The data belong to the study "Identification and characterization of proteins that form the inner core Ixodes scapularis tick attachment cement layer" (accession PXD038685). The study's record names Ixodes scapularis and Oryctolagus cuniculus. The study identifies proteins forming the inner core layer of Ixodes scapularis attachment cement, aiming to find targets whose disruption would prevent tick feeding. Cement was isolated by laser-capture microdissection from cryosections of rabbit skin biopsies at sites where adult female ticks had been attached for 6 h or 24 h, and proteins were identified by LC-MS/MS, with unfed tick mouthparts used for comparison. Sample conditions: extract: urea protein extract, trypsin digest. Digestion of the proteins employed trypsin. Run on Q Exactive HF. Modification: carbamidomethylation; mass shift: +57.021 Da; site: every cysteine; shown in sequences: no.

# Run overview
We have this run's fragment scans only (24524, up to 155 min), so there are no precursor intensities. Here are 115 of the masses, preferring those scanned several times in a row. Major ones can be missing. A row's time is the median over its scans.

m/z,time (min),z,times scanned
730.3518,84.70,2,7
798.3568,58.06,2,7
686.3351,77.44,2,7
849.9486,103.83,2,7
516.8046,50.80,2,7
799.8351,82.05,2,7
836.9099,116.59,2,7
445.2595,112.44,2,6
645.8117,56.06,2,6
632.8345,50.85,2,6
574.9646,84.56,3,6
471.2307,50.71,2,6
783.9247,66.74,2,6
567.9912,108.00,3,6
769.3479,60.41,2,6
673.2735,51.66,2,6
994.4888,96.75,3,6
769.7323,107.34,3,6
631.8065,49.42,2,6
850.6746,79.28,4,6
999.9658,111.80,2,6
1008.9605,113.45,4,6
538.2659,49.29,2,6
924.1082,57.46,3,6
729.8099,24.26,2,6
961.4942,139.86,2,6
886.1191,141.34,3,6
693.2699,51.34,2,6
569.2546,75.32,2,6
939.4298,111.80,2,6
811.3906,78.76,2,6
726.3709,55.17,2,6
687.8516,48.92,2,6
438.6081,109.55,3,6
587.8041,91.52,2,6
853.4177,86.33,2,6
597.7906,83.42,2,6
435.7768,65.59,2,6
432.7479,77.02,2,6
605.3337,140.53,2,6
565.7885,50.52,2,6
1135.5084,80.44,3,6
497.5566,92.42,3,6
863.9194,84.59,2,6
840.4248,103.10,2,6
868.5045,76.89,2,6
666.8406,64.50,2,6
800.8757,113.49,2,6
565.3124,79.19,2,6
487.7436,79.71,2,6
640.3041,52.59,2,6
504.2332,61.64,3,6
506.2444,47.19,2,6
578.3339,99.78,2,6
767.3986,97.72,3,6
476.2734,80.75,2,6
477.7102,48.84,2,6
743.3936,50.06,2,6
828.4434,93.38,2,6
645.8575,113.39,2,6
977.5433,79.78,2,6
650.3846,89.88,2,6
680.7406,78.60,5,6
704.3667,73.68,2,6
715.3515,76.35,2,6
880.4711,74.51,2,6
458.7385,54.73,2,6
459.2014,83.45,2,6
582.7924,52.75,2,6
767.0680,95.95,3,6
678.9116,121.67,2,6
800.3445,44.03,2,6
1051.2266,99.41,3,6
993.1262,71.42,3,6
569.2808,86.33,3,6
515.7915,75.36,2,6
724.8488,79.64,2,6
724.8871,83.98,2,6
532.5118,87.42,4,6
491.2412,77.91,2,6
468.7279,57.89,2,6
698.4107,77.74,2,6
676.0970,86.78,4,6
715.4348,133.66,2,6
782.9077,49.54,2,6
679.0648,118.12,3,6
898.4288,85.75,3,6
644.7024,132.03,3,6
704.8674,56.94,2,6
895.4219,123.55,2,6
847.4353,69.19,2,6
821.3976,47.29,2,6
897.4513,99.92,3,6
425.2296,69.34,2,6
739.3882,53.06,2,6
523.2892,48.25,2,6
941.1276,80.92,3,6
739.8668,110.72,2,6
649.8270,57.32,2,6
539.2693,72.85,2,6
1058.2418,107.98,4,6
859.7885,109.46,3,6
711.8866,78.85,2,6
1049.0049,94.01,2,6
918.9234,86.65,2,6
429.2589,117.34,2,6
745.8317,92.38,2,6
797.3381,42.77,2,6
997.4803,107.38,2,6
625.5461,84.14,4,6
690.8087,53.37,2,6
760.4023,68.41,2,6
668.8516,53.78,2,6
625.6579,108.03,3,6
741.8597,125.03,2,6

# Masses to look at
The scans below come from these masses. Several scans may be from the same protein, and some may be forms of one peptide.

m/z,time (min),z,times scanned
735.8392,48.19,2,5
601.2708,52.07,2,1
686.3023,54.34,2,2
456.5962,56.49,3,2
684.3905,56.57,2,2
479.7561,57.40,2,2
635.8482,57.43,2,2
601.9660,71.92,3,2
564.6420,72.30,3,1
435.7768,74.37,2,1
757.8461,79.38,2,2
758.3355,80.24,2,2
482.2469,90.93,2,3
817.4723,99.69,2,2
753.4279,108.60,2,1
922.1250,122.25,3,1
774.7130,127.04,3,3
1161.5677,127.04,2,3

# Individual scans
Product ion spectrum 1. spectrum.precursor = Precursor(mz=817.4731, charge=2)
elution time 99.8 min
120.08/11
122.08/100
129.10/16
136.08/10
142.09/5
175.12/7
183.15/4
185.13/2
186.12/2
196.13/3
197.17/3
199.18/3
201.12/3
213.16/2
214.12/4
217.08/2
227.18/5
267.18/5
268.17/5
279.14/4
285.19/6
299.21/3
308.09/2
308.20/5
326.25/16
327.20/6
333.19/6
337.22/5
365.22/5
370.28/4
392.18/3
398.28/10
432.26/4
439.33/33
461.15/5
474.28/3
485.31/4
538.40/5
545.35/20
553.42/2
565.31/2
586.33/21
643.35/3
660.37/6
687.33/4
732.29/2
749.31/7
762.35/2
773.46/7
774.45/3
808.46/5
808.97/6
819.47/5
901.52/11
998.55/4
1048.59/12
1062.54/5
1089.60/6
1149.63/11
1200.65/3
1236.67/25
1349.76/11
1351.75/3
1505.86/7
Annotation: 175.12 is y(1) +R, 333.19 is y(3) +TG, 432.26 is y(4) +V, 545.35 is y(5) +L, 660.37 is y(6) +D, 773.46 is y(7) +L, 901.52 is y(8) +Q, 1048.59 is y(9) +F, 1149.63 is y(10) +T, 1236.67 is y(11) +S, 1349.76 is y(12) +L, 1505.86 is y(14) +GV, 186.12 is b(2) +KG, 285.19 is b(3) +V, 398.28 is b(4) +L, 485.31 is b(5) +S, 1089.60 is b(10), 643.35 is y(6)-NH3, 267.18 is b(3)-H2O, 268.17 is b(3)-NH3, 370.28 is a(4), 808.46 is p-H2O++, 808.97 is p-NH3++, 120.08 is imm(F)
Proposed sequence: KGVLSTFQLDLVTGR 99%
Protein: Hemelipoglycoprotein, putative (IscW_ISCW012423, B7QGE2)

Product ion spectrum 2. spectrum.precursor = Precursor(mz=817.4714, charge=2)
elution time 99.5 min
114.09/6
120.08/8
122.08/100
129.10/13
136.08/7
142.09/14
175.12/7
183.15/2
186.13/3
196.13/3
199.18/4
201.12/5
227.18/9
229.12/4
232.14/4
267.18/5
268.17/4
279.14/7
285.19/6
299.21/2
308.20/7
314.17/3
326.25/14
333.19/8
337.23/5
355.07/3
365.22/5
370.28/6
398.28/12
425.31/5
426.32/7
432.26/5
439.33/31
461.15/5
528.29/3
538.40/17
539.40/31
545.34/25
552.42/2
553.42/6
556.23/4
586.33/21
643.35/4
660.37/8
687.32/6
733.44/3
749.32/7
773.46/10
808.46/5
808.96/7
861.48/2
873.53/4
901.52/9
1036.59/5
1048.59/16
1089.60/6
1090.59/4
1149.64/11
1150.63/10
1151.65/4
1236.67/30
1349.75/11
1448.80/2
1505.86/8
Same precursor as scan 1 and at about the same time. Shared peaks include scan 1's y(6), y(7), y(8), y(9), y(10), y(11), y(12) and y(14).
Annotation: 175.12 is y(1) +R, 232.14 is y(2) +G, 333.19 is y(3) +T, 432.26 is y(4) +V, 545.34 is y(5) +L, 660.37 is y(6) +D, 773.46 is y(7) +L, 901.52 is y(8) +Q, 1048.59 is y(9) +F, 1149.64 is y(10) +T, 1236.67 is y(11) +S, 1349.75 is y(12) +L, 1505.86 is y(14) +GV, 186.13 is b(2) +KG, 285.19 is b(3) +V, 398.28 is b(4) +L, 861.48 is b(8), 1089.60 is b(10) +LD, 643.35 is y(6)-NH3, 267.18 is b(3)-H2O, 268.17 is b(3)-NH3, 370.28 is a(4), 808.46 is p-H2O++, 808.96 is p-NH3++, 120.08 is imm(F)
Proposed sequence: KGVLSTFQLDLVTGR 99%
Protein: Hemelipoglycoprotein, putative (IscW_ISCW012423, B7QGE2)

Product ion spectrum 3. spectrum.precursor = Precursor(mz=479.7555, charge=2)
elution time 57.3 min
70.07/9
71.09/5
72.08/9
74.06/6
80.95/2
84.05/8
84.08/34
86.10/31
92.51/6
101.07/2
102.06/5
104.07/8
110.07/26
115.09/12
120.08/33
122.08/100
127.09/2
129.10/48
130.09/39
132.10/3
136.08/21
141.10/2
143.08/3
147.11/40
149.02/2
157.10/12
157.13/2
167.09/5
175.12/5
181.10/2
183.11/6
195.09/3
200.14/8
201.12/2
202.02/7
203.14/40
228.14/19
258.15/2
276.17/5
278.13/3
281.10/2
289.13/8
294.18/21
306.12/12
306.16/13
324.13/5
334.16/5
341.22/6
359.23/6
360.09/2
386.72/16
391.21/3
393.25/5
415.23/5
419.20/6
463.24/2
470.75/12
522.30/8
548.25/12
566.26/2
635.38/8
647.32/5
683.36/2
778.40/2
Annotation: 147.11 is y(1) +K, 294.18 is y(2) +F, 393.25 is y(3) +V, 522.30 is y(4) +E, 635.38 is y(5) +I, 386.72 is y(6)++ +H, 415.23 is y(7)++ +G, 324.13 is b(3) +EGH, 566.26 is b(5) +IE, 129.10 is y(1)-H2O, 130.09 is y(1)-NH3, 276.17 is y(2)-H2O, 306.12 is b(3)-H2O, 419.20 is b(4)-H2O, 548.25 is b(5)-H2O, 647.32 is b(6)-H2O, 102.06 is a(1), 470.75 is p-H2O++, 167.09 is int. GH-CO, 195.09 is int. GH, 72.08 is imm(V), 84.05 is imm(E-H2O), 84.08 is imm(K-NH3), 86.10 is imm(L/I), 110.07 is imm(H), 120.08 is imm(F)
Proposed sequence: EGHIEVFK 99%
Protein: Hemelipoglycoprotein, putative (IscW_ISCW012423, B7QGE2)

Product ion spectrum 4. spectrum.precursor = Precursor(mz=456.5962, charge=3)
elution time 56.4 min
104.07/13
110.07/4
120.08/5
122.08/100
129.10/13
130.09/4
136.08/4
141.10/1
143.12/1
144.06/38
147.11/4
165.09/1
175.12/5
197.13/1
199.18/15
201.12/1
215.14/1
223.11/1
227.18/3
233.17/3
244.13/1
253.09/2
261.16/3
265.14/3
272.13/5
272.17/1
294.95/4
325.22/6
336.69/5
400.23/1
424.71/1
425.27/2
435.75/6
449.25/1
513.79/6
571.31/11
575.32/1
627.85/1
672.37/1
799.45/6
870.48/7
Annotation: 147.11 is y(1) +K, 799.45 is y(8), 400.23 is y(8)++, 870.48 is y(9) +A, 435.75 is y(9)++, 513.79 is y(11)++ +GV, 571.31 is y(12)++ +D, 627.85 is y(13)++ +I, 227.18 is b(2) +LI, 129.10 is y(1)-H2O, 130.09 is y(1)-NH3, 199.18 is a(2), 272.13 is int. DGV
Proposed sequence: LIDGVAGPRPGSTK 90%
Protein: Hemelipoglycoprotein, putative (IscW_ISCW012423, B7QGE2)

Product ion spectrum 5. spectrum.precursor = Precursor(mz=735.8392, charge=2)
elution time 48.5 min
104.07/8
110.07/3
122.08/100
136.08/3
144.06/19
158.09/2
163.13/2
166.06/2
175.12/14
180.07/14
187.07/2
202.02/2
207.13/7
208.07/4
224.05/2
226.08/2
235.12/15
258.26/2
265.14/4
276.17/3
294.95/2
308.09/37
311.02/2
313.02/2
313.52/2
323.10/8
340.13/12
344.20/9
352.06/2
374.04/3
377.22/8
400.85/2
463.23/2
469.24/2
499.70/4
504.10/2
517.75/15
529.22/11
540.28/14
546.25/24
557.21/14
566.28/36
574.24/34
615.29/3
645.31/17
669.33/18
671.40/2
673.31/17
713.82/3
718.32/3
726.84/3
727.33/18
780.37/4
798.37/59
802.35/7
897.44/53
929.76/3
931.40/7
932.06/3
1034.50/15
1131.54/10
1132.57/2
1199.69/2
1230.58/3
Annotation: 175.12 is y(1) +R, 276.17 is y(2) +T, 377.22 is y(3) +T, 540.28 is y(4) +Y, 669.33 is y(5) +E, 798.37 is y(6) +E, 897.44 is y(7) +V, 1034.50 is y(8) +H, 517.75 is y(8)++, 1131.54 is y(9) +P, 566.28 is y(9)++, 226.08 is b(2) +[Gln->pyro-Glu]-QN, 340.13 is b(3) +N, 574.24 is b(5) +PH, 673.31 is b(6) +V, 802.35 is b(7) +E, 931.40 is b(8) +E, 158.09 is y(1)-NH3, 780.37 is y(6)-H2O, 208.07 is b(2)-H2O, 323.10 is b(3)-NH3, 557.21 is b(5)-NH3, 546.25 is a(5), 645.31 is a(6), 726.84 is p-H2O++, 727.33 is p-NH3++, 207.13 is int. PH-CO, 235.12 is int. PH, 463.23 is int. PHVE, 110.07 is imm(H), 136.08 is imm(Y)
Proposed sequence: [Gln->pyro-Glu]-QNNPHVEEYTTR 99%
Protein: Hemelipoglycoprotein, putative (IscW_ISCW012423, B7QGE2)

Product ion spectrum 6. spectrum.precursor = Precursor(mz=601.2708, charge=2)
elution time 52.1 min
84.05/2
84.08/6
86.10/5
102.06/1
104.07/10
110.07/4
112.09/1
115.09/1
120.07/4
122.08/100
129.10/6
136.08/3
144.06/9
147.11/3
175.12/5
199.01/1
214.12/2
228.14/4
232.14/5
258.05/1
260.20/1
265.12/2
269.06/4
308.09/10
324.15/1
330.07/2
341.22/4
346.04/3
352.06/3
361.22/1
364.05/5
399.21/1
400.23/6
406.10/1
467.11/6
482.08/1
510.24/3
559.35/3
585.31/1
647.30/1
Annotation: 175.12 is y(1) +R, 232.14 is y(2) +G, 510.24 is y(4) +YN[Deamidated], 647.30 is y(5) +H, 324.15 is y(5)++, 102.06 is a(1), 265.12 is a(2), 84.05 is imm(E-H2O), 110.07 is imm(H), 112.09 is imm(R-NH3), 136.08 is imm(Y)
Proposed sequence: EYVYHYN[Deamidated]GR 35%
Protein: Hemelipoglycoprotein, putative (IscW_ISCW012423, B7QGE2), if the peptide is right

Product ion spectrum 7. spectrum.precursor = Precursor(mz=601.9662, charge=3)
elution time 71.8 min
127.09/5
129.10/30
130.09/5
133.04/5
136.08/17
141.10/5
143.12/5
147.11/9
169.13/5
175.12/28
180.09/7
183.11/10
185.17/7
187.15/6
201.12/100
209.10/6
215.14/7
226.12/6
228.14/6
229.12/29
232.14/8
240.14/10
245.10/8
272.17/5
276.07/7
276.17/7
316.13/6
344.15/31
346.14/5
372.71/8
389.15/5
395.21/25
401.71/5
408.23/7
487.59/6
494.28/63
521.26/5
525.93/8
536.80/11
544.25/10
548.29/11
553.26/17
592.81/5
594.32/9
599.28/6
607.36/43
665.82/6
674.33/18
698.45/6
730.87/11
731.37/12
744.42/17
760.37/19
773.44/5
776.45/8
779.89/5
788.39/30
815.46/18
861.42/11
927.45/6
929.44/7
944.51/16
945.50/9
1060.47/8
Annotation: 175.12 is y(1) +R, 232.14 is y(2) +G, 395.21 is y(3) +Y, 494.28 is y(4) +V, 607.36 is y(5) +I, 744.42 is y(6) +H, 372.71 is y(6)++, 815.46 is y(7) +A, 408.23 is y(7)++, 944.51 is y(8) +E, 536.80 is y(9)++ +K, 594.32 is y(10)++ +D, 674.33 is y(11)++ +C, 730.87 is y(12)++ +L, 487.59 is y(12)+++, 788.39 is y(13)++ +D, 525.93 is y(13)+++, 229.12 is b(2) +DL, 344.15 is b(3) +D, 1060.47 is b(9), 599.28 is b(10)++ +H, 665.82 is y(11)-NH3++, 201.12 is a(2), 209.10 is int. AH, 276.07 is int. CD, 389.15 is int. DLC, 133.04 is imm(C(cam)), 136.08 is imm(Y), 731.37 is y(12)++ 13C
Proposed sequence: DLDLCDKEAHIVYGR 99%
Protein: Hemelipoglycoprotein, putative (IscW_ISCW012423, B7QGE2)

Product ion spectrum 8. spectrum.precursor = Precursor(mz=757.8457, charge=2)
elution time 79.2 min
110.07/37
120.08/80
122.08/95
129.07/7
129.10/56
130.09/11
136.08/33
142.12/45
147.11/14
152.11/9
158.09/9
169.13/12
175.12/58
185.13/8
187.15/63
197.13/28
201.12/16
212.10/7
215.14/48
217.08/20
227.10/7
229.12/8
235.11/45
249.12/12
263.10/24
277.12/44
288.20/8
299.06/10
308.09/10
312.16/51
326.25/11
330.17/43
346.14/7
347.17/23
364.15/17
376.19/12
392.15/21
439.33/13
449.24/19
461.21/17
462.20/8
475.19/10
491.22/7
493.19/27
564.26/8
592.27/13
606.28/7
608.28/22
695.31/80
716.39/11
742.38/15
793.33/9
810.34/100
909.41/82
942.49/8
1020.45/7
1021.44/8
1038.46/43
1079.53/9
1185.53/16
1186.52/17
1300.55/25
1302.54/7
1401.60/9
Annotation: 175.12 is y(1) +R, 347.17 is y(3) +GD, 461.21 is y(4) +N, 608.28 is y(5) +F, 695.31 is y(6) +S, 810.34 is y(7) +D, 909.41 is y(8) +V, 1038.46 is y(9) +E, 1185.53 is y(10) +F, 1300.55 is y(11) +D, 1401.60 is y(12) +T, 215.14 is b(2) +IT, 330.17 is b(3) +D, 606.28 is b(5) +FE, 158.09 is y(1)-NH3, 1020.45 is y(9)-H2O, 197.13 is b(2)-H2O, 312.16 is b(3)-H2O, 187.15 is a(2), 201.12 is int. EV-CO, 217.08 is int. TD, 229.12 is int. EV, 235.11 is int. SF, 249.12 is int. FE-CO, 263.10 is int. DF, 277.12 is int. FE, 346.14 is int. TDF-H2O, 364.15 is int. TDF, 376.19 is int. FEV, 392.15 is int. DFE, 491.22 is int. DFEV, 493.19 is int. TDFE, 120.08 is imm(F)
Proposed sequence: ITDFEVDSFNGDR 99%
Protein: Hemelipoglycoprotein, putative (IscW_ISCW012423, B7QGE2)

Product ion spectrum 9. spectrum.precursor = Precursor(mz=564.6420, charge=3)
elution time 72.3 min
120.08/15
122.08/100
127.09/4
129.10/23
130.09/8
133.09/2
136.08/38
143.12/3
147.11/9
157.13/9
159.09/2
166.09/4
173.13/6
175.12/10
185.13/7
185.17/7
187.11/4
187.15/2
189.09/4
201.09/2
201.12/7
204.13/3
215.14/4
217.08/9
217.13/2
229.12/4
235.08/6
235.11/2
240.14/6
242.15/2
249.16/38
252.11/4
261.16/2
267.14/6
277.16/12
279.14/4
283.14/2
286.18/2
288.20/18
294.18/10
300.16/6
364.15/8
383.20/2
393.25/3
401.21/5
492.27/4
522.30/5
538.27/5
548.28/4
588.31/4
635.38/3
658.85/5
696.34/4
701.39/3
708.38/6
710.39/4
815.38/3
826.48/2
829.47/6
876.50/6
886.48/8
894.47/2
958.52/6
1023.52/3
Relative to scan 3, the neutral mass is about 733.41 Da heavier. The peaks in common include that scan's y(1), y(2), y(3), y(4) and y(5).
Annotation: 147.11 is y(1) +K, 294.18 is y(2) +F, 393.25 is y(3) +V, 522.30 is y(4) +E, 635.38 is y(5) +I, 829.47 is y(7) +GH, 658.85 is y(11)++, 708.38 is y(12)++ +V, 277.16 is b(2) +YL, 129.10 is y(1)-H2O, 130.09 is y(1)-NH3, 588.31 is b(5)-H2O, 249.16 is a(2), 120.08 is imm(F), 136.08 is imm(Y)
Proposed sequence: YLVTEKEGHIEVFK 99%
Protein: Hemelipoglycoprotein, putative (IscW_ISCW012423, B7QGE2)

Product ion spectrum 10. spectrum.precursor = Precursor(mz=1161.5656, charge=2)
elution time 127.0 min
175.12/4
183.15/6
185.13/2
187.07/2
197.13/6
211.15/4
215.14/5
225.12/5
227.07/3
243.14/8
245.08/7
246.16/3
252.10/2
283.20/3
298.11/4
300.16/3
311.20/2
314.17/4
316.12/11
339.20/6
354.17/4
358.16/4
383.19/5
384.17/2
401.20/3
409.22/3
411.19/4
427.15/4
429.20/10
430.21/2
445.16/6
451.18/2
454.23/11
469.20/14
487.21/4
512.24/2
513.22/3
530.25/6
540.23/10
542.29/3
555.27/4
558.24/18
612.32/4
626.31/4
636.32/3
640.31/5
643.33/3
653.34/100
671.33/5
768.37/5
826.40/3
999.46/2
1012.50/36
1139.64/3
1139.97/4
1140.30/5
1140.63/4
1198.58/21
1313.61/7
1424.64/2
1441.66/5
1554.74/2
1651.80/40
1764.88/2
Annotation: 175.12 is y(1) +R, 246.16 is y(2) +A, 409.22 is y(3) +Y, 653.34 is y(5) +PF, 1012.50 is y(8) +PFD, 1198.58 is y(9) +W, 1313.61 is y(10) +D, 1441.66 is y(11) +Q, 1651.80 is y(13) +PI, 826.40 is y(13)++, 1764.88 is y(14) +L, 243.14 is b(2) +EI, 487.21 is b(4) +ED, 558.24 is b(5) +A, 671.33 is b(6) +L, 636.32 is y(5)-NH3, 1424.64 is y(11)-NH3, 225.12 is b(2)-H2O, 354.17 is b(3)-H2O, 469.20 is b(4)-H2O, 540.23 is b(5)-H2O, 215.14 is a(2), 530.25 is a(5), 643.33 is a(6), 183.15 is int. LP-CO, 185.13 is int. AL, 187.07 is int. DA, 211.15 is int. LP, 227.07 is int. ED-H2O, 245.08 is int. ED, 298.11 is int. EDA-H2O, 300.16 is int. DAL, 316.12 is int. EDA, 339.20 is int. PIQ, 358.16 is int. IED, 429.20 is int. IEDA, 454.23 is int. PIQD, 640.31 is int. PIQDW
Proposed sequence: EIEDALPIQDWPFDPFYAR 99%
Protein: Hemelipoglycoprotein, putative (IscW_ISCW012423, B7QGE2)

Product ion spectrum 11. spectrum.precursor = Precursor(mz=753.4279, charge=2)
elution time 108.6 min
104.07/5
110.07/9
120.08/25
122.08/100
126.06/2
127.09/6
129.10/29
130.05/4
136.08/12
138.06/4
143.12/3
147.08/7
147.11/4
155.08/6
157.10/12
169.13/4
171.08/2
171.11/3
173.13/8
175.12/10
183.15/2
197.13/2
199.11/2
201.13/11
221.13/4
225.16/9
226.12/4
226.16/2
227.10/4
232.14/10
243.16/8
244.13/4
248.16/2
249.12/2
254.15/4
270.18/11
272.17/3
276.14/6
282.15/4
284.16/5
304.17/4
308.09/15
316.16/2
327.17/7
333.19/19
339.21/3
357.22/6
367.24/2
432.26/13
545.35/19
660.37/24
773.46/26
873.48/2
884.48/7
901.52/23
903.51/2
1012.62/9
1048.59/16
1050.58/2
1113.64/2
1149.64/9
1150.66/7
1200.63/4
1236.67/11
Against scan 2, the neutral mass is about 128.09 Da lighter. Shared peaks include scan 2's y(4), y(5), y(6), y(7), y(8), y(9), y(10) and y(11).
Annotation: 175.12 is y(1) +R, 232.14 is y(2) +G, 333.19 is y(3) +T, 432.26 is y(4) +V, 545.35 is y(5) +L, 660.37 is y(6) +D, 773.46 is y(7) +L, 901.52 is y(8) +Q, 1048.59 is y(9) +F, 1149.64 is y(10) +T, 1236.67 is y(11) +S, 157.10 is b(2) +GV, 270.18 is b(3) +L, 357.22 is b(4) +S, 316.16 is y(3)-NH3, 339.21 is b(4)-H2O, 129.10 is a(2), 173.13 is int. LS-CO, 201.13 is int. LS, 221.13 is int. TF-CO, 249.12 is int. TF, 276.14 is int. FQ, 120.08 is imm(F)
Proposed sequence: GVLSTFQLDLVTGR 99%
Protein: Hemelipoglycoprotein, putative (IscW_ISCW012423, B7QGE2)

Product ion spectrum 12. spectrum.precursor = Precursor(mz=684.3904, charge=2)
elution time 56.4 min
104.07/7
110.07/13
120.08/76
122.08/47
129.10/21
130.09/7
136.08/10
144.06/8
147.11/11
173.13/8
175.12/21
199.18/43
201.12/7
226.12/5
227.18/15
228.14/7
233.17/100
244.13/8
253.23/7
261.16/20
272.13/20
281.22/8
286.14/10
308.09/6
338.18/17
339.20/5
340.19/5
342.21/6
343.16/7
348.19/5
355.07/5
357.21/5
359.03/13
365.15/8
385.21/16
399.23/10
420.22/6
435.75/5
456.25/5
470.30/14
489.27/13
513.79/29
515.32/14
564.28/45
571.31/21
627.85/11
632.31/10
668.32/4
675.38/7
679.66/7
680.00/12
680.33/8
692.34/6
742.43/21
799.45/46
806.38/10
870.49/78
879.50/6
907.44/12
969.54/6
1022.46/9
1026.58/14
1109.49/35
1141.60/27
Same neutral mass as scan 4, in a different charge state and at about the same time. The peaks in common include that scan's b(2), y(1), y(8), y(9), y(9)++, y(11)++, y(12)++ and y(13)++.
Annotation: 147.11 is y(1) +K, 489.27 is y(5), 742.43 is y(7) +PR, 799.45 is y(8) +G, 870.49 is y(9) +A, 435.75 is y(9)++, 1026.58 is y(11) +GV, 513.79 is y(11)++, 1141.60 is y(12) +D, 571.31 is y(12)++, 627.85 is y(13)++ +I, 227.18 is b(2) +LI, 342.21 is b(3) +D, 399.23 is b(4) +G, 879.50 is b(9), 129.10 is y(1)-H2O, 130.09 is y(1)-NH3, 199.18 is a(2), 226.12 is int. AGP, 228.14 is int. GVA, 272.13 is int. DGV, 286.14 is int. IDG, 343.16 is int. DGVA, 385.21 is int. IDGV
Proposed sequence: LIDGVAGPRPGSTK 99%
Protein: Hemelipoglycoprotein, putative (IscW_ISCW012423, B7QGE2)

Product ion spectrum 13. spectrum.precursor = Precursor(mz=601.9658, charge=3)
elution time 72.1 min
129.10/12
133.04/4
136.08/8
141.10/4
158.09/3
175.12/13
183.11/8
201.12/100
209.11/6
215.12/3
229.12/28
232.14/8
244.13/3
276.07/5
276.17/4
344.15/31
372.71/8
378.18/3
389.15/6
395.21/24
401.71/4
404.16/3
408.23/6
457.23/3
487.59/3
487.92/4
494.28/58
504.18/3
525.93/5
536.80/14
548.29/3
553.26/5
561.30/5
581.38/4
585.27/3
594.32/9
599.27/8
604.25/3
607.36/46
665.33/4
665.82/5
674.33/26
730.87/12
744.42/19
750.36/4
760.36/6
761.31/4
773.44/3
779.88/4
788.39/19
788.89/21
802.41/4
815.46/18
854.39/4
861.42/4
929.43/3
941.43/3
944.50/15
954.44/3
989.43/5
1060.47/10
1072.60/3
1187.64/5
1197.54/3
The same precursor as scan 7 and at about the same time. Recurring here: scan 7's y(8), y(9)++, y(10)++, y(11)++, y(12)++, y(12)+++, y(13)++ and y(13)+++.
Annotation: 175.12 is y(1) +R, 232.14 is y(2) +G, 395.21 is y(3) +Y, 494.28 is y(4) +V, 607.36 is y(5) +I, 744.42 is y(6) +H, 372.71 is y(6)++, 815.46 is y(7) +A, 408.23 is y(7)++, 944.50 is y(8) +E, 1072.60 is y(9) +K, 536.80 is y(9)++, 1187.64 is y(10) +D, 594.32 is y(10)++, 674.33 is y(11)++ +C, 730.87 is y(12)++ +L, 487.59 is y(12)+++, 788.39 is y(13)++ +D, 525.93 is y(13)+++, 229.12 is b(2) +DL, 344.15 is b(3) +D, 457.23 is b(4) +L, 989.43 is b(8), 1060.47 is b(9) +A, 1197.54 is b(10) +H, 599.27 is b(10)++, 158.09 is y(1)-NH3, 215.12 is y(2)-NH3, 378.18 is y(3)-NH3, 665.33 is y(11)-H2O++, 665.82 is y(11)-NH3++, 779.88 is y(13)-NH3++, 201.12 is a(2), 209.11 is int. AH, 244.13 is int. DK, 276.07 is int. CD, 389.15 is int. DLC, 404.16 is int. CDK, 504.18 is int. DLCD, 133.04 is imm(C(cam)), 136.08 is imm(Y), 487.92 is y(12)+++ 13C, 788.89 is y(13)++ 13C
Proposed sequence: DLDLCDKEAHIVYGR 99%
Protein: Hemelipoglycoprotein, putative (IscW_ISCW012423, B7QGE2)

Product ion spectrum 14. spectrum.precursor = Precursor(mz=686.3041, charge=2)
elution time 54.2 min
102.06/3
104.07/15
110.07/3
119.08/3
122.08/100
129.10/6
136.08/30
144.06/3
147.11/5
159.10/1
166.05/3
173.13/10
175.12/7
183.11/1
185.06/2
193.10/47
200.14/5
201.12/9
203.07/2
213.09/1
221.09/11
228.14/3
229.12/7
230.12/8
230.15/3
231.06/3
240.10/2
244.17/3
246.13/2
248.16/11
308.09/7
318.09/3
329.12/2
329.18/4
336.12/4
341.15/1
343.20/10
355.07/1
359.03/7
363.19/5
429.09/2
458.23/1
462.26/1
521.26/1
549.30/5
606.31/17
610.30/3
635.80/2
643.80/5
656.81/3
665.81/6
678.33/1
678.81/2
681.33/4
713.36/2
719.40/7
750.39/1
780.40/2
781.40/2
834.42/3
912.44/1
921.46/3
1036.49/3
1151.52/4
Annotation: 147.11 is y(1) +K, 248.16 is y(2) +T, 363.19 is y(3) +D, 462.26 is y(4) +V, 549.30 is y(5) +S, 606.31 is y(6) +G, 719.40 is y(7) +I, 834.42 is y(8) +D, 921.46 is y(9) +S, 1036.49 is y(10) +D, 1151.52 is y(11) +D, 221.09 is b(2) +GY, 336.12 is b(3) +D, 129.10 is y(1)-H2O, 230.15 is y(2)-H2O, 193.10 is a(2), 318.09 is int. DDS, 136.08 is imm(Y)
Proposed sequence: GYDDSDIGSVDTK 99%
Protein: Hemelipoglycoprotein, putative (IscW_ISCW012423, B7QGE2)

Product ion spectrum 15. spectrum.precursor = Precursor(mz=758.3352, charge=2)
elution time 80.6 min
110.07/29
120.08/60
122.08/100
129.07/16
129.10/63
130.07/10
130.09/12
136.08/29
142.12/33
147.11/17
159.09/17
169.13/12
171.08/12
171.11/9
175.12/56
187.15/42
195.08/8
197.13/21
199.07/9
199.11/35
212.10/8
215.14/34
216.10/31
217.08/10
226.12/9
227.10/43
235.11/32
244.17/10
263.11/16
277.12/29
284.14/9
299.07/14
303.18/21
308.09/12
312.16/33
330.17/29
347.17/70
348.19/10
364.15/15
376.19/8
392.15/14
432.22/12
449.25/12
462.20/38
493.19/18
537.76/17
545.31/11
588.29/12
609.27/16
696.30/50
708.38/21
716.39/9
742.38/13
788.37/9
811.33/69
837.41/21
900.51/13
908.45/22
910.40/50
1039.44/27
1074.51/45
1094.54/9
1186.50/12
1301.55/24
Against scan 8, this peptide measures about 0.98 Da heavier. The peaks in common include scan 8's b(2), b(3), y(1) and y(3). Moved by the same mass: scan 8's y(4) to 462.20, y(5) to 609.27, y(6) to 696.30, y(7) to 811.33, y(8) to 910.40.
Annotation: 175.12 is y(1) +R, 347.17 is y(3) +GD, 462.20 is y(4) +N[Deamidated], 609.27 is y(5) +F, 696.30 is y(6) +S, 811.33 is y(7) +D, 910.40 is y(8) +V, 1039.44 is y(9) +E, 1301.55 is y(11) +DF, 215.14 is b(2) +IT, 330.17 is b(3) +D, 197.13 is b(2)-H2O, 312.16 is b(3)-H2O, 187.15 is a(2), 199.07 is int. TD-H2O, 217.08 is int. TD, 235.11 is int. SF, 263.11 is int. DF, 277.12 is int. FE, 364.15 is int. TDF, 376.19 is int. FEV, 392.15 is int. DFE, 493.19 is int. TDFE, 120.08 is imm(F)
Proposed sequence: ITDFEVDSFN[Deamidated]GDR 90%
Protein: Hemelipoglycoprotein, putative (IscW_ISCW012423, B7QGE2)

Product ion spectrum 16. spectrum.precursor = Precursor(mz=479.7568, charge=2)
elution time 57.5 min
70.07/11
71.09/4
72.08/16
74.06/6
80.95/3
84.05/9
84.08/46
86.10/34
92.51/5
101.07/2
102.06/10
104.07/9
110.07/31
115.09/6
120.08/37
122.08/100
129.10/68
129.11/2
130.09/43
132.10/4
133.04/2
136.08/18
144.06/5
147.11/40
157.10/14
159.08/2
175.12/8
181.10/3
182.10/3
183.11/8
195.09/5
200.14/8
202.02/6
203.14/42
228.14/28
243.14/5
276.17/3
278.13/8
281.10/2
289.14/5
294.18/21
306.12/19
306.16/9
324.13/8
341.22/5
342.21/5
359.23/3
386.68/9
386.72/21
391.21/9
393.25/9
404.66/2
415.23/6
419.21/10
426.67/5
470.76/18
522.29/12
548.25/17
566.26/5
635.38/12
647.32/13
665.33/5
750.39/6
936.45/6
The same precursor as scan 3 and at about the same time. Shared peaks include scan 3's b(5), y(1), y(2), y(3), y(4), y(5), y(6)++ and y(7)++.
Annotation: 147.11 is y(1) +K, 294.18 is y(2) +F, 393.25 is y(3) +V, 522.29 is y(4) +E, 635.38 is y(5) +I, 386.72 is y(6)++ +H, 415.23 is y(7)++ +G, 324.13 is b(3) +EGH, 566.26 is b(5) +IE, 665.33 is b(6) +V, 129.10 is y(1)-H2O, 130.09 is y(1)-NH3, 276.17 is y(2)-H2O, 306.12 is b(3)-H2O, 419.21 is b(4)-H2O, 548.25 is b(5)-H2O, 647.32 is b(6)-H2O, 102.06 is a(1), 159.08 is a(2), 470.76 is p-H2O++, 195.09 is int. GH, 243.14 is int. IE, 342.21 is int. IEV, 72.08 is imm(V), 84.05 is imm(E-H2O), 84.08 is imm(K-NH3), 86.10 is imm(L/I), 110.07 is imm(H), 120.08 is imm(F)
Proposed sequence: EGHIEVFK 99%
Protein: Hemelipoglycoprotein, putative (IscW_ISCW012423, B7QGE2)

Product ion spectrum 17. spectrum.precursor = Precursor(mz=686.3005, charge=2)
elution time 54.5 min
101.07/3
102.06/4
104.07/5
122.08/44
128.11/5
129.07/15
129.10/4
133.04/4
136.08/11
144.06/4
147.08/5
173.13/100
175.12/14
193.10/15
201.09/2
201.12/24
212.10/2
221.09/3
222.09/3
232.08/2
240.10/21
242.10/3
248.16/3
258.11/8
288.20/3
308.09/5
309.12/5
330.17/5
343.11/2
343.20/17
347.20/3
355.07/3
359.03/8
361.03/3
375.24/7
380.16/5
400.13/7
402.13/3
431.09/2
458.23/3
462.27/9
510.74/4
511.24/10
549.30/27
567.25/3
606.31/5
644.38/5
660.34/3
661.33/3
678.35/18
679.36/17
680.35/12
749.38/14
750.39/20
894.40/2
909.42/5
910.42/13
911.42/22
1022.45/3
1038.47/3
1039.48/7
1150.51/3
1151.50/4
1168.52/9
The same neutral mass and time as scan 14, whose b(2), y(2), y(4), y(5), y(6) and y(11) recur. So this is probably the same peptide, though this scan can't settle it alone.
Annotation: no assignments
Proposed sequence: no reliable match

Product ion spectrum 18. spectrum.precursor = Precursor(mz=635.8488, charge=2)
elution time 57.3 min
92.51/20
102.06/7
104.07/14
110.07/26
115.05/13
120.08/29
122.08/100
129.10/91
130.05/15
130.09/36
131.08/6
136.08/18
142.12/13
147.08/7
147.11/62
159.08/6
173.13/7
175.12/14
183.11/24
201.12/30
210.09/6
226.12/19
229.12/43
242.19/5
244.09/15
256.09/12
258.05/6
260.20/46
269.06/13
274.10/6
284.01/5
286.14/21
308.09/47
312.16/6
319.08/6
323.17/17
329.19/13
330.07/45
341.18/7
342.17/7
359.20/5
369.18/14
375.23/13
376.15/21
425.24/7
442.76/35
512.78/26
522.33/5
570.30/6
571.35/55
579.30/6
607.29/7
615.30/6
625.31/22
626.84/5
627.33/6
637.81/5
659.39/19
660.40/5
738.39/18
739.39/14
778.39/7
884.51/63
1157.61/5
Annotation: 147.11 is y(1) +K, 260.20 is y(2) +I, 522.33 is y(4) +YV, 659.39 is y(5) +H, 884.51 is y(7) +PQ, 442.76 is y(7)++, 1157.61 is y(10) +DGT, 579.30 is y(10)++, 229.12 is b(2) +LD, 286.14 is b(3) +G, 129.10 is y(1)-H2O, 130.09 is y(1)-NH3, 242.19 is y(2)-H2O, 512.78 is y(9)-H2O++, 570.30 is y(10)-H2O++, 369.18 is b(4)-H2O, 201.12 is a(2), 626.84 is p-H2O++, 627.33 is p-NH3++, 256.09 is int. DGT-H2O, 274.10 is int. DGT, 625.31 is int. PQHYV, 738.39 is int. PQHYVI, 110.07 is imm(H), 136.08 is imm(Y)
Proposed sequence: LDGTPQHYVIK 99%
Protein: Hemelipoglycoprotein, putative (IscW_ISCW012423, B7QGE2)

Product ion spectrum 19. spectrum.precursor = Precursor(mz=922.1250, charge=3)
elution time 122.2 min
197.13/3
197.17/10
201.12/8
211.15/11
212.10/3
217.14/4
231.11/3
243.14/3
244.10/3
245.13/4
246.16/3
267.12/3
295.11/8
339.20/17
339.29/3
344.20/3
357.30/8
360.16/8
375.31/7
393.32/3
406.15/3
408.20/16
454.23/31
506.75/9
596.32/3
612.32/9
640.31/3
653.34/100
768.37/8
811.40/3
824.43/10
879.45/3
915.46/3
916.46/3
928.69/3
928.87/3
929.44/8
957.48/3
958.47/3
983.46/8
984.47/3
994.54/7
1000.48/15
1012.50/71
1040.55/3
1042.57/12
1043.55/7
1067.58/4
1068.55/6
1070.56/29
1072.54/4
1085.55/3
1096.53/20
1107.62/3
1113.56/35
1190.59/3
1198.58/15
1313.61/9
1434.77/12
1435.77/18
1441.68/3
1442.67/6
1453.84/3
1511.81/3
Annotation: 246.16 is y(2) +AR, 653.34 is y(5) +PFY, 768.37 is y(6) +D, 1012.50 is y(8) +PF, 506.75 is y(8)++, 1198.58 is y(9) +W, 1313.61 is y(10) +D, 1441.68 is y(11) +Q, 929.44 is b(7), 1000.48 is b(8) +A, 1113.56 is b(9) +L, 983.46 is b(8)-NH3, 1096.53 is b(9)-NH3, 916.46 is b(15)-H2O++, 211.15 is int. LP, 217.14 is int. PF-CO, 243.14 is int. EI, 244.10 is int. QD, 245.13 is int. PF, 339.20 is int. PIQ, 360.16 is int. PFD, 408.20 is int. PFY, 454.23 is int. PIQD, 640.31 is int. PIQDW
Proposed sequence: DRK[Carbamyl]EIEDALPIQDWPFDPFYAR 35%
Protein: Hemelipoglycoprotein, putative (IscW_ISCW012423, B7QGE2), if the peptide is right

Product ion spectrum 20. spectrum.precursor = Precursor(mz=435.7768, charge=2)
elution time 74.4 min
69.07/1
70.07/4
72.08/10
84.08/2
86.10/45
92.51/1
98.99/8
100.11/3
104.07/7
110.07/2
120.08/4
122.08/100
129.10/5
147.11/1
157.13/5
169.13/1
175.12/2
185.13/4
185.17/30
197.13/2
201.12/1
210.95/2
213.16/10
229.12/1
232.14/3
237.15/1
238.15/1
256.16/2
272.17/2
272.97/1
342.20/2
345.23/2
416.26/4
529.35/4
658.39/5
Annotation: 175.12 is y(1) +R, 232.14 is y(2) +G, 345.23 is y(3) +I, 416.26 is y(4) +A, 529.35 is y(5) +I, 658.39 is y(6) +E, 213.16 is b(2) +IV, 342.20 is b(3) +E, 185.17 is a(2), 157.13 is int. IA-CO, 185.13 is int. IA, 201.12 is int. VE-CO, 229.12 is int. VE, 72.08 is imm(V), 86.10 is imm(L/I)
Proposed sequence: IVEIAIGR 99%
Protein: Hemelipoglycoprotein, putative (IscW_ISCW012423, B7QGE2)

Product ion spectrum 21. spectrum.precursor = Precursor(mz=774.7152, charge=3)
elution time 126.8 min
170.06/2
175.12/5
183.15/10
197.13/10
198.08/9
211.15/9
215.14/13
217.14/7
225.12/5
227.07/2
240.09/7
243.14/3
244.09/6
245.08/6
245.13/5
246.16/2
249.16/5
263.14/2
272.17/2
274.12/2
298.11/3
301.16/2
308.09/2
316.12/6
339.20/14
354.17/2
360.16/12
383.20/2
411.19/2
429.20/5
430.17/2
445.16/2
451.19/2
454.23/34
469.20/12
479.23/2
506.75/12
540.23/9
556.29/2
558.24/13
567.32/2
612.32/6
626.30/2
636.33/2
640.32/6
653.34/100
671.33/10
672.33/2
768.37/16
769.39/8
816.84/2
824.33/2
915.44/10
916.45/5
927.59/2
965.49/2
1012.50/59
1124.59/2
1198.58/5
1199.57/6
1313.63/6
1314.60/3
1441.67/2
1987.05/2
The same neutral mass as scan 10, at another charge and at about the same time. The peaks in common include scan 10's b(5), b(6), y(1), y(2), y(5), y(8), y(9) and y(11).
Annotation: 175.12 is y(1) +R, 246.16 is y(2) +A, 556.29 is y(4) +FY, 653.34 is y(5) +P, 915.44 is y(7) +FD, 1012.50 is y(8) +P, 506.75 is y(8)++, 1198.58 is y(9) +W, 1441.67 is y(11) +QD, 243.14 is b(2) +EI, 558.24 is b(5) +EDA, 671.33 is b(6) +L, 225.12 is b(2)-H2O, 469.20 is b(4)-H2O, 540.23 is b(5)-H2O, 215.14 is a(2), 183.15 is int. LP-CO, 211.15 is int. LP, 217.14 is int. PF-CO, 227.07 is int. ED-H2O, 244.09 is int. QD, 245.08 is int. ED, 245.13 is int. PF, 298.11 is int. EDA-H2O, 316.12 is int. EDA, 339.20 is int. PIQ, 360.16 is int. PFD, 429.20 is int. IEDA, 430.17 is int. QDW, 454.23 is int. PIQD, 479.23 is int. PFYA, 640.32 is int. PIQDW
Proposed sequence: EIEDALPIQDWPFDPFYAR 99%
Protein: Hemelipoglycoprotein, putative (IscW_ISCW012423, B7QGE2)

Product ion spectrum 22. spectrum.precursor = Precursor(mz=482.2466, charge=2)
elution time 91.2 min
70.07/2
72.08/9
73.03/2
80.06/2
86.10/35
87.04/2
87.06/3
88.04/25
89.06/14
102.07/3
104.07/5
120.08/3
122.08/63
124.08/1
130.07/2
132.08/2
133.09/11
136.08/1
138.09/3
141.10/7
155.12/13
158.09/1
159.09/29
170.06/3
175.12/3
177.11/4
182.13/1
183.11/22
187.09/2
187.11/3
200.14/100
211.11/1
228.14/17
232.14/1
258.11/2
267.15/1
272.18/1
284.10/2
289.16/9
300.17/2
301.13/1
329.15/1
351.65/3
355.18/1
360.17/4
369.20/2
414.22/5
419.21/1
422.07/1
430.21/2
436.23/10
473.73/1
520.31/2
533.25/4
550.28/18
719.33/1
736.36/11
Annotation: 175.12 is y(1) +R, 232.14 is y(2) +G, 289.16 is y(3) +G, 436.23 is y(4) +F, 550.28 is y(5) +N, 736.36 is y(6) +W, 228.14 is b(2) +NL, 414.22 is b(3) +W, 158.09 is y(1)-NH3, 419.21 is y(4)-NH3, 533.25 is y(5)-NH3, 719.33 is y(6)-NH3, 360.17 is y(6)-NH3++, 211.11 is b(2)-NH3, 87.06 is a(1), 200.14 is a(2), 473.73 is p-NH3++, 272.18 is int. LW-CO, 300.17 is int. LW, 301.13 is int. WN, 86.10 is imm(L/I), 120.08 is imm(F), 159.09 is imm(W)
Proposed sequence: NLWNFGGR 99%
Protein: Hemelipoglycoprotein, putative (IscW_ISCW012423, B7QGE2)

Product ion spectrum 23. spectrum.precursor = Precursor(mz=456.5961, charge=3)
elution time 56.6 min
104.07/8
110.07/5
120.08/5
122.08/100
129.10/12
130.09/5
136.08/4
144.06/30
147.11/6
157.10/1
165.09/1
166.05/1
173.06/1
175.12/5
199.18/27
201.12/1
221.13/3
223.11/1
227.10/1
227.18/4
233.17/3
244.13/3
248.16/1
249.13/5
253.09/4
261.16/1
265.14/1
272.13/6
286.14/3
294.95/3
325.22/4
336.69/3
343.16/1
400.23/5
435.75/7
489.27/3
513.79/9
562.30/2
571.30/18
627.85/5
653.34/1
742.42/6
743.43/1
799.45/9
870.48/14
The same neutral mass as scan 12, in a different charge state and at about the same time. Recurring here: scan 12's y(1), y(5), y(8), y(9), y(9)++, y(11)++, y(12)++ and y(13)++.
Annotation: 147.11 is y(1) +K, 248.16 is y(2) +T, 489.27 is y(5) +PGS, 799.45 is y(8) +GPR, 400.23 is y(8)++, 870.48 is y(9) +A, 435.75 is y(9)++, 513.79 is y(11)++ +GV, 571.30 is y(12)++ +D, 627.85 is y(13)++ +I, 227.18 is b(2) +LI, 129.10 is y(1)-H2O, 130.09 is y(1)-NH3, 562.30 is y(12)-H2O++, 199.18 is a(2), 272.13 is int. DGV, 286.14 is int. IDG, 343.16 is int. DGVA
Proposed sequence: LIDGVAGPRPGSTK 99%
Protein: Hemelipoglycoprotein, putative (IscW_ISCW012423, B7QGE2)

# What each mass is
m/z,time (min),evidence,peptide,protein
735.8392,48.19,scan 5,[Gln->pyro-Glu]-QNNPHVEEYTTR,"Hemelipoglycoprotein, putative (B7QGE2)"
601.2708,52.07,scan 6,EYVYHYN[Deamidated]GR (only a guess),"Hemelipoglycoprotein, putative (B7QGE2), if the peptide is right"
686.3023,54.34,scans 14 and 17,GYDDSDIGSVDTK,"Hemelipoglycoprotein, putative (B7QGE2)"
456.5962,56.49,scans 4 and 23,LIDGVAGPRPGSTK,"Hemelipoglycoprotein, putative (B7QGE2)"
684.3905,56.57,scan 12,LIDGVAGPRPGSTK,"Hemelipoglycoprotein, putative (B7QGE2)"
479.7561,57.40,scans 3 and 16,EGHIEVFK,"Hemelipoglycoprotein, putative (B7QGE2)"
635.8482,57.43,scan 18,LDGTPQHYVIK,"Hemelipoglycoprotein, putative (B7QGE2)"
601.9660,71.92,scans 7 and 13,DLDLCDKEAHIVYGR,"Hemelipoglycoprotein, putative (B7QGE2)"
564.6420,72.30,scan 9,YLVTEKEGHIEVFK,"Hemelipoglycoprotein, putative (B7QGE2)"
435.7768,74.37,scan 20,IVEIAIGR,"Hemelipoglycoprotein, putative (B7QGE2)"
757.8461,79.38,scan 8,ITDFEVDSFNGDR,"Hemelipoglycoprotein, putative (B7QGE2)"
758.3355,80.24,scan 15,ITDFEVDSFN[Deamidated]GDR,"Hemelipoglycoprotein, putative (B7QGE2)"
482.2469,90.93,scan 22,NLWNFGGR,"Hemelipoglycoprotein, putative (B7QGE2)"
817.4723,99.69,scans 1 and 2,KGVLSTFQLDLVTGR,"Hemelipoglycoprotein, putative (B7QGE2)"
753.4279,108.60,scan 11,GVLSTFQLDLVTGR,"Hemelipoglycoprotein, putative (B7QGE2)"
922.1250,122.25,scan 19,DRK[Carbamyl]EIEDALPIQDWPFDPFYAR (only a guess),"Hemelipoglycoprotein, putative (B7QGE2), if the peptide is right"
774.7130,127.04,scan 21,EIEDALPIQDWPFDPFYAR,"Hemelipoglycoprotein, putative (B7QGE2)"
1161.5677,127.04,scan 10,EIEDALPIQDWPFDPFYAR,"Hemelipoglycoprotein, putative (B7QGE2)"

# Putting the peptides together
- Scans 1, 2, 3, 4, 5, 7, 8, 9, 10, 11, 12, 13, 14, 15, 16, 18, 20, 21, 22 and 23: 13 peptides of Hemelipoglycoprotein, putative (IscW_ISCW012423, B7QGE2). These scans cover residues 60-72, 105-112, 123-149, 161-174, 177-191, 218-228, 325-337, 531-552 and 566-584 of its 1111 residues. Scans 6 and 19 may belong here too.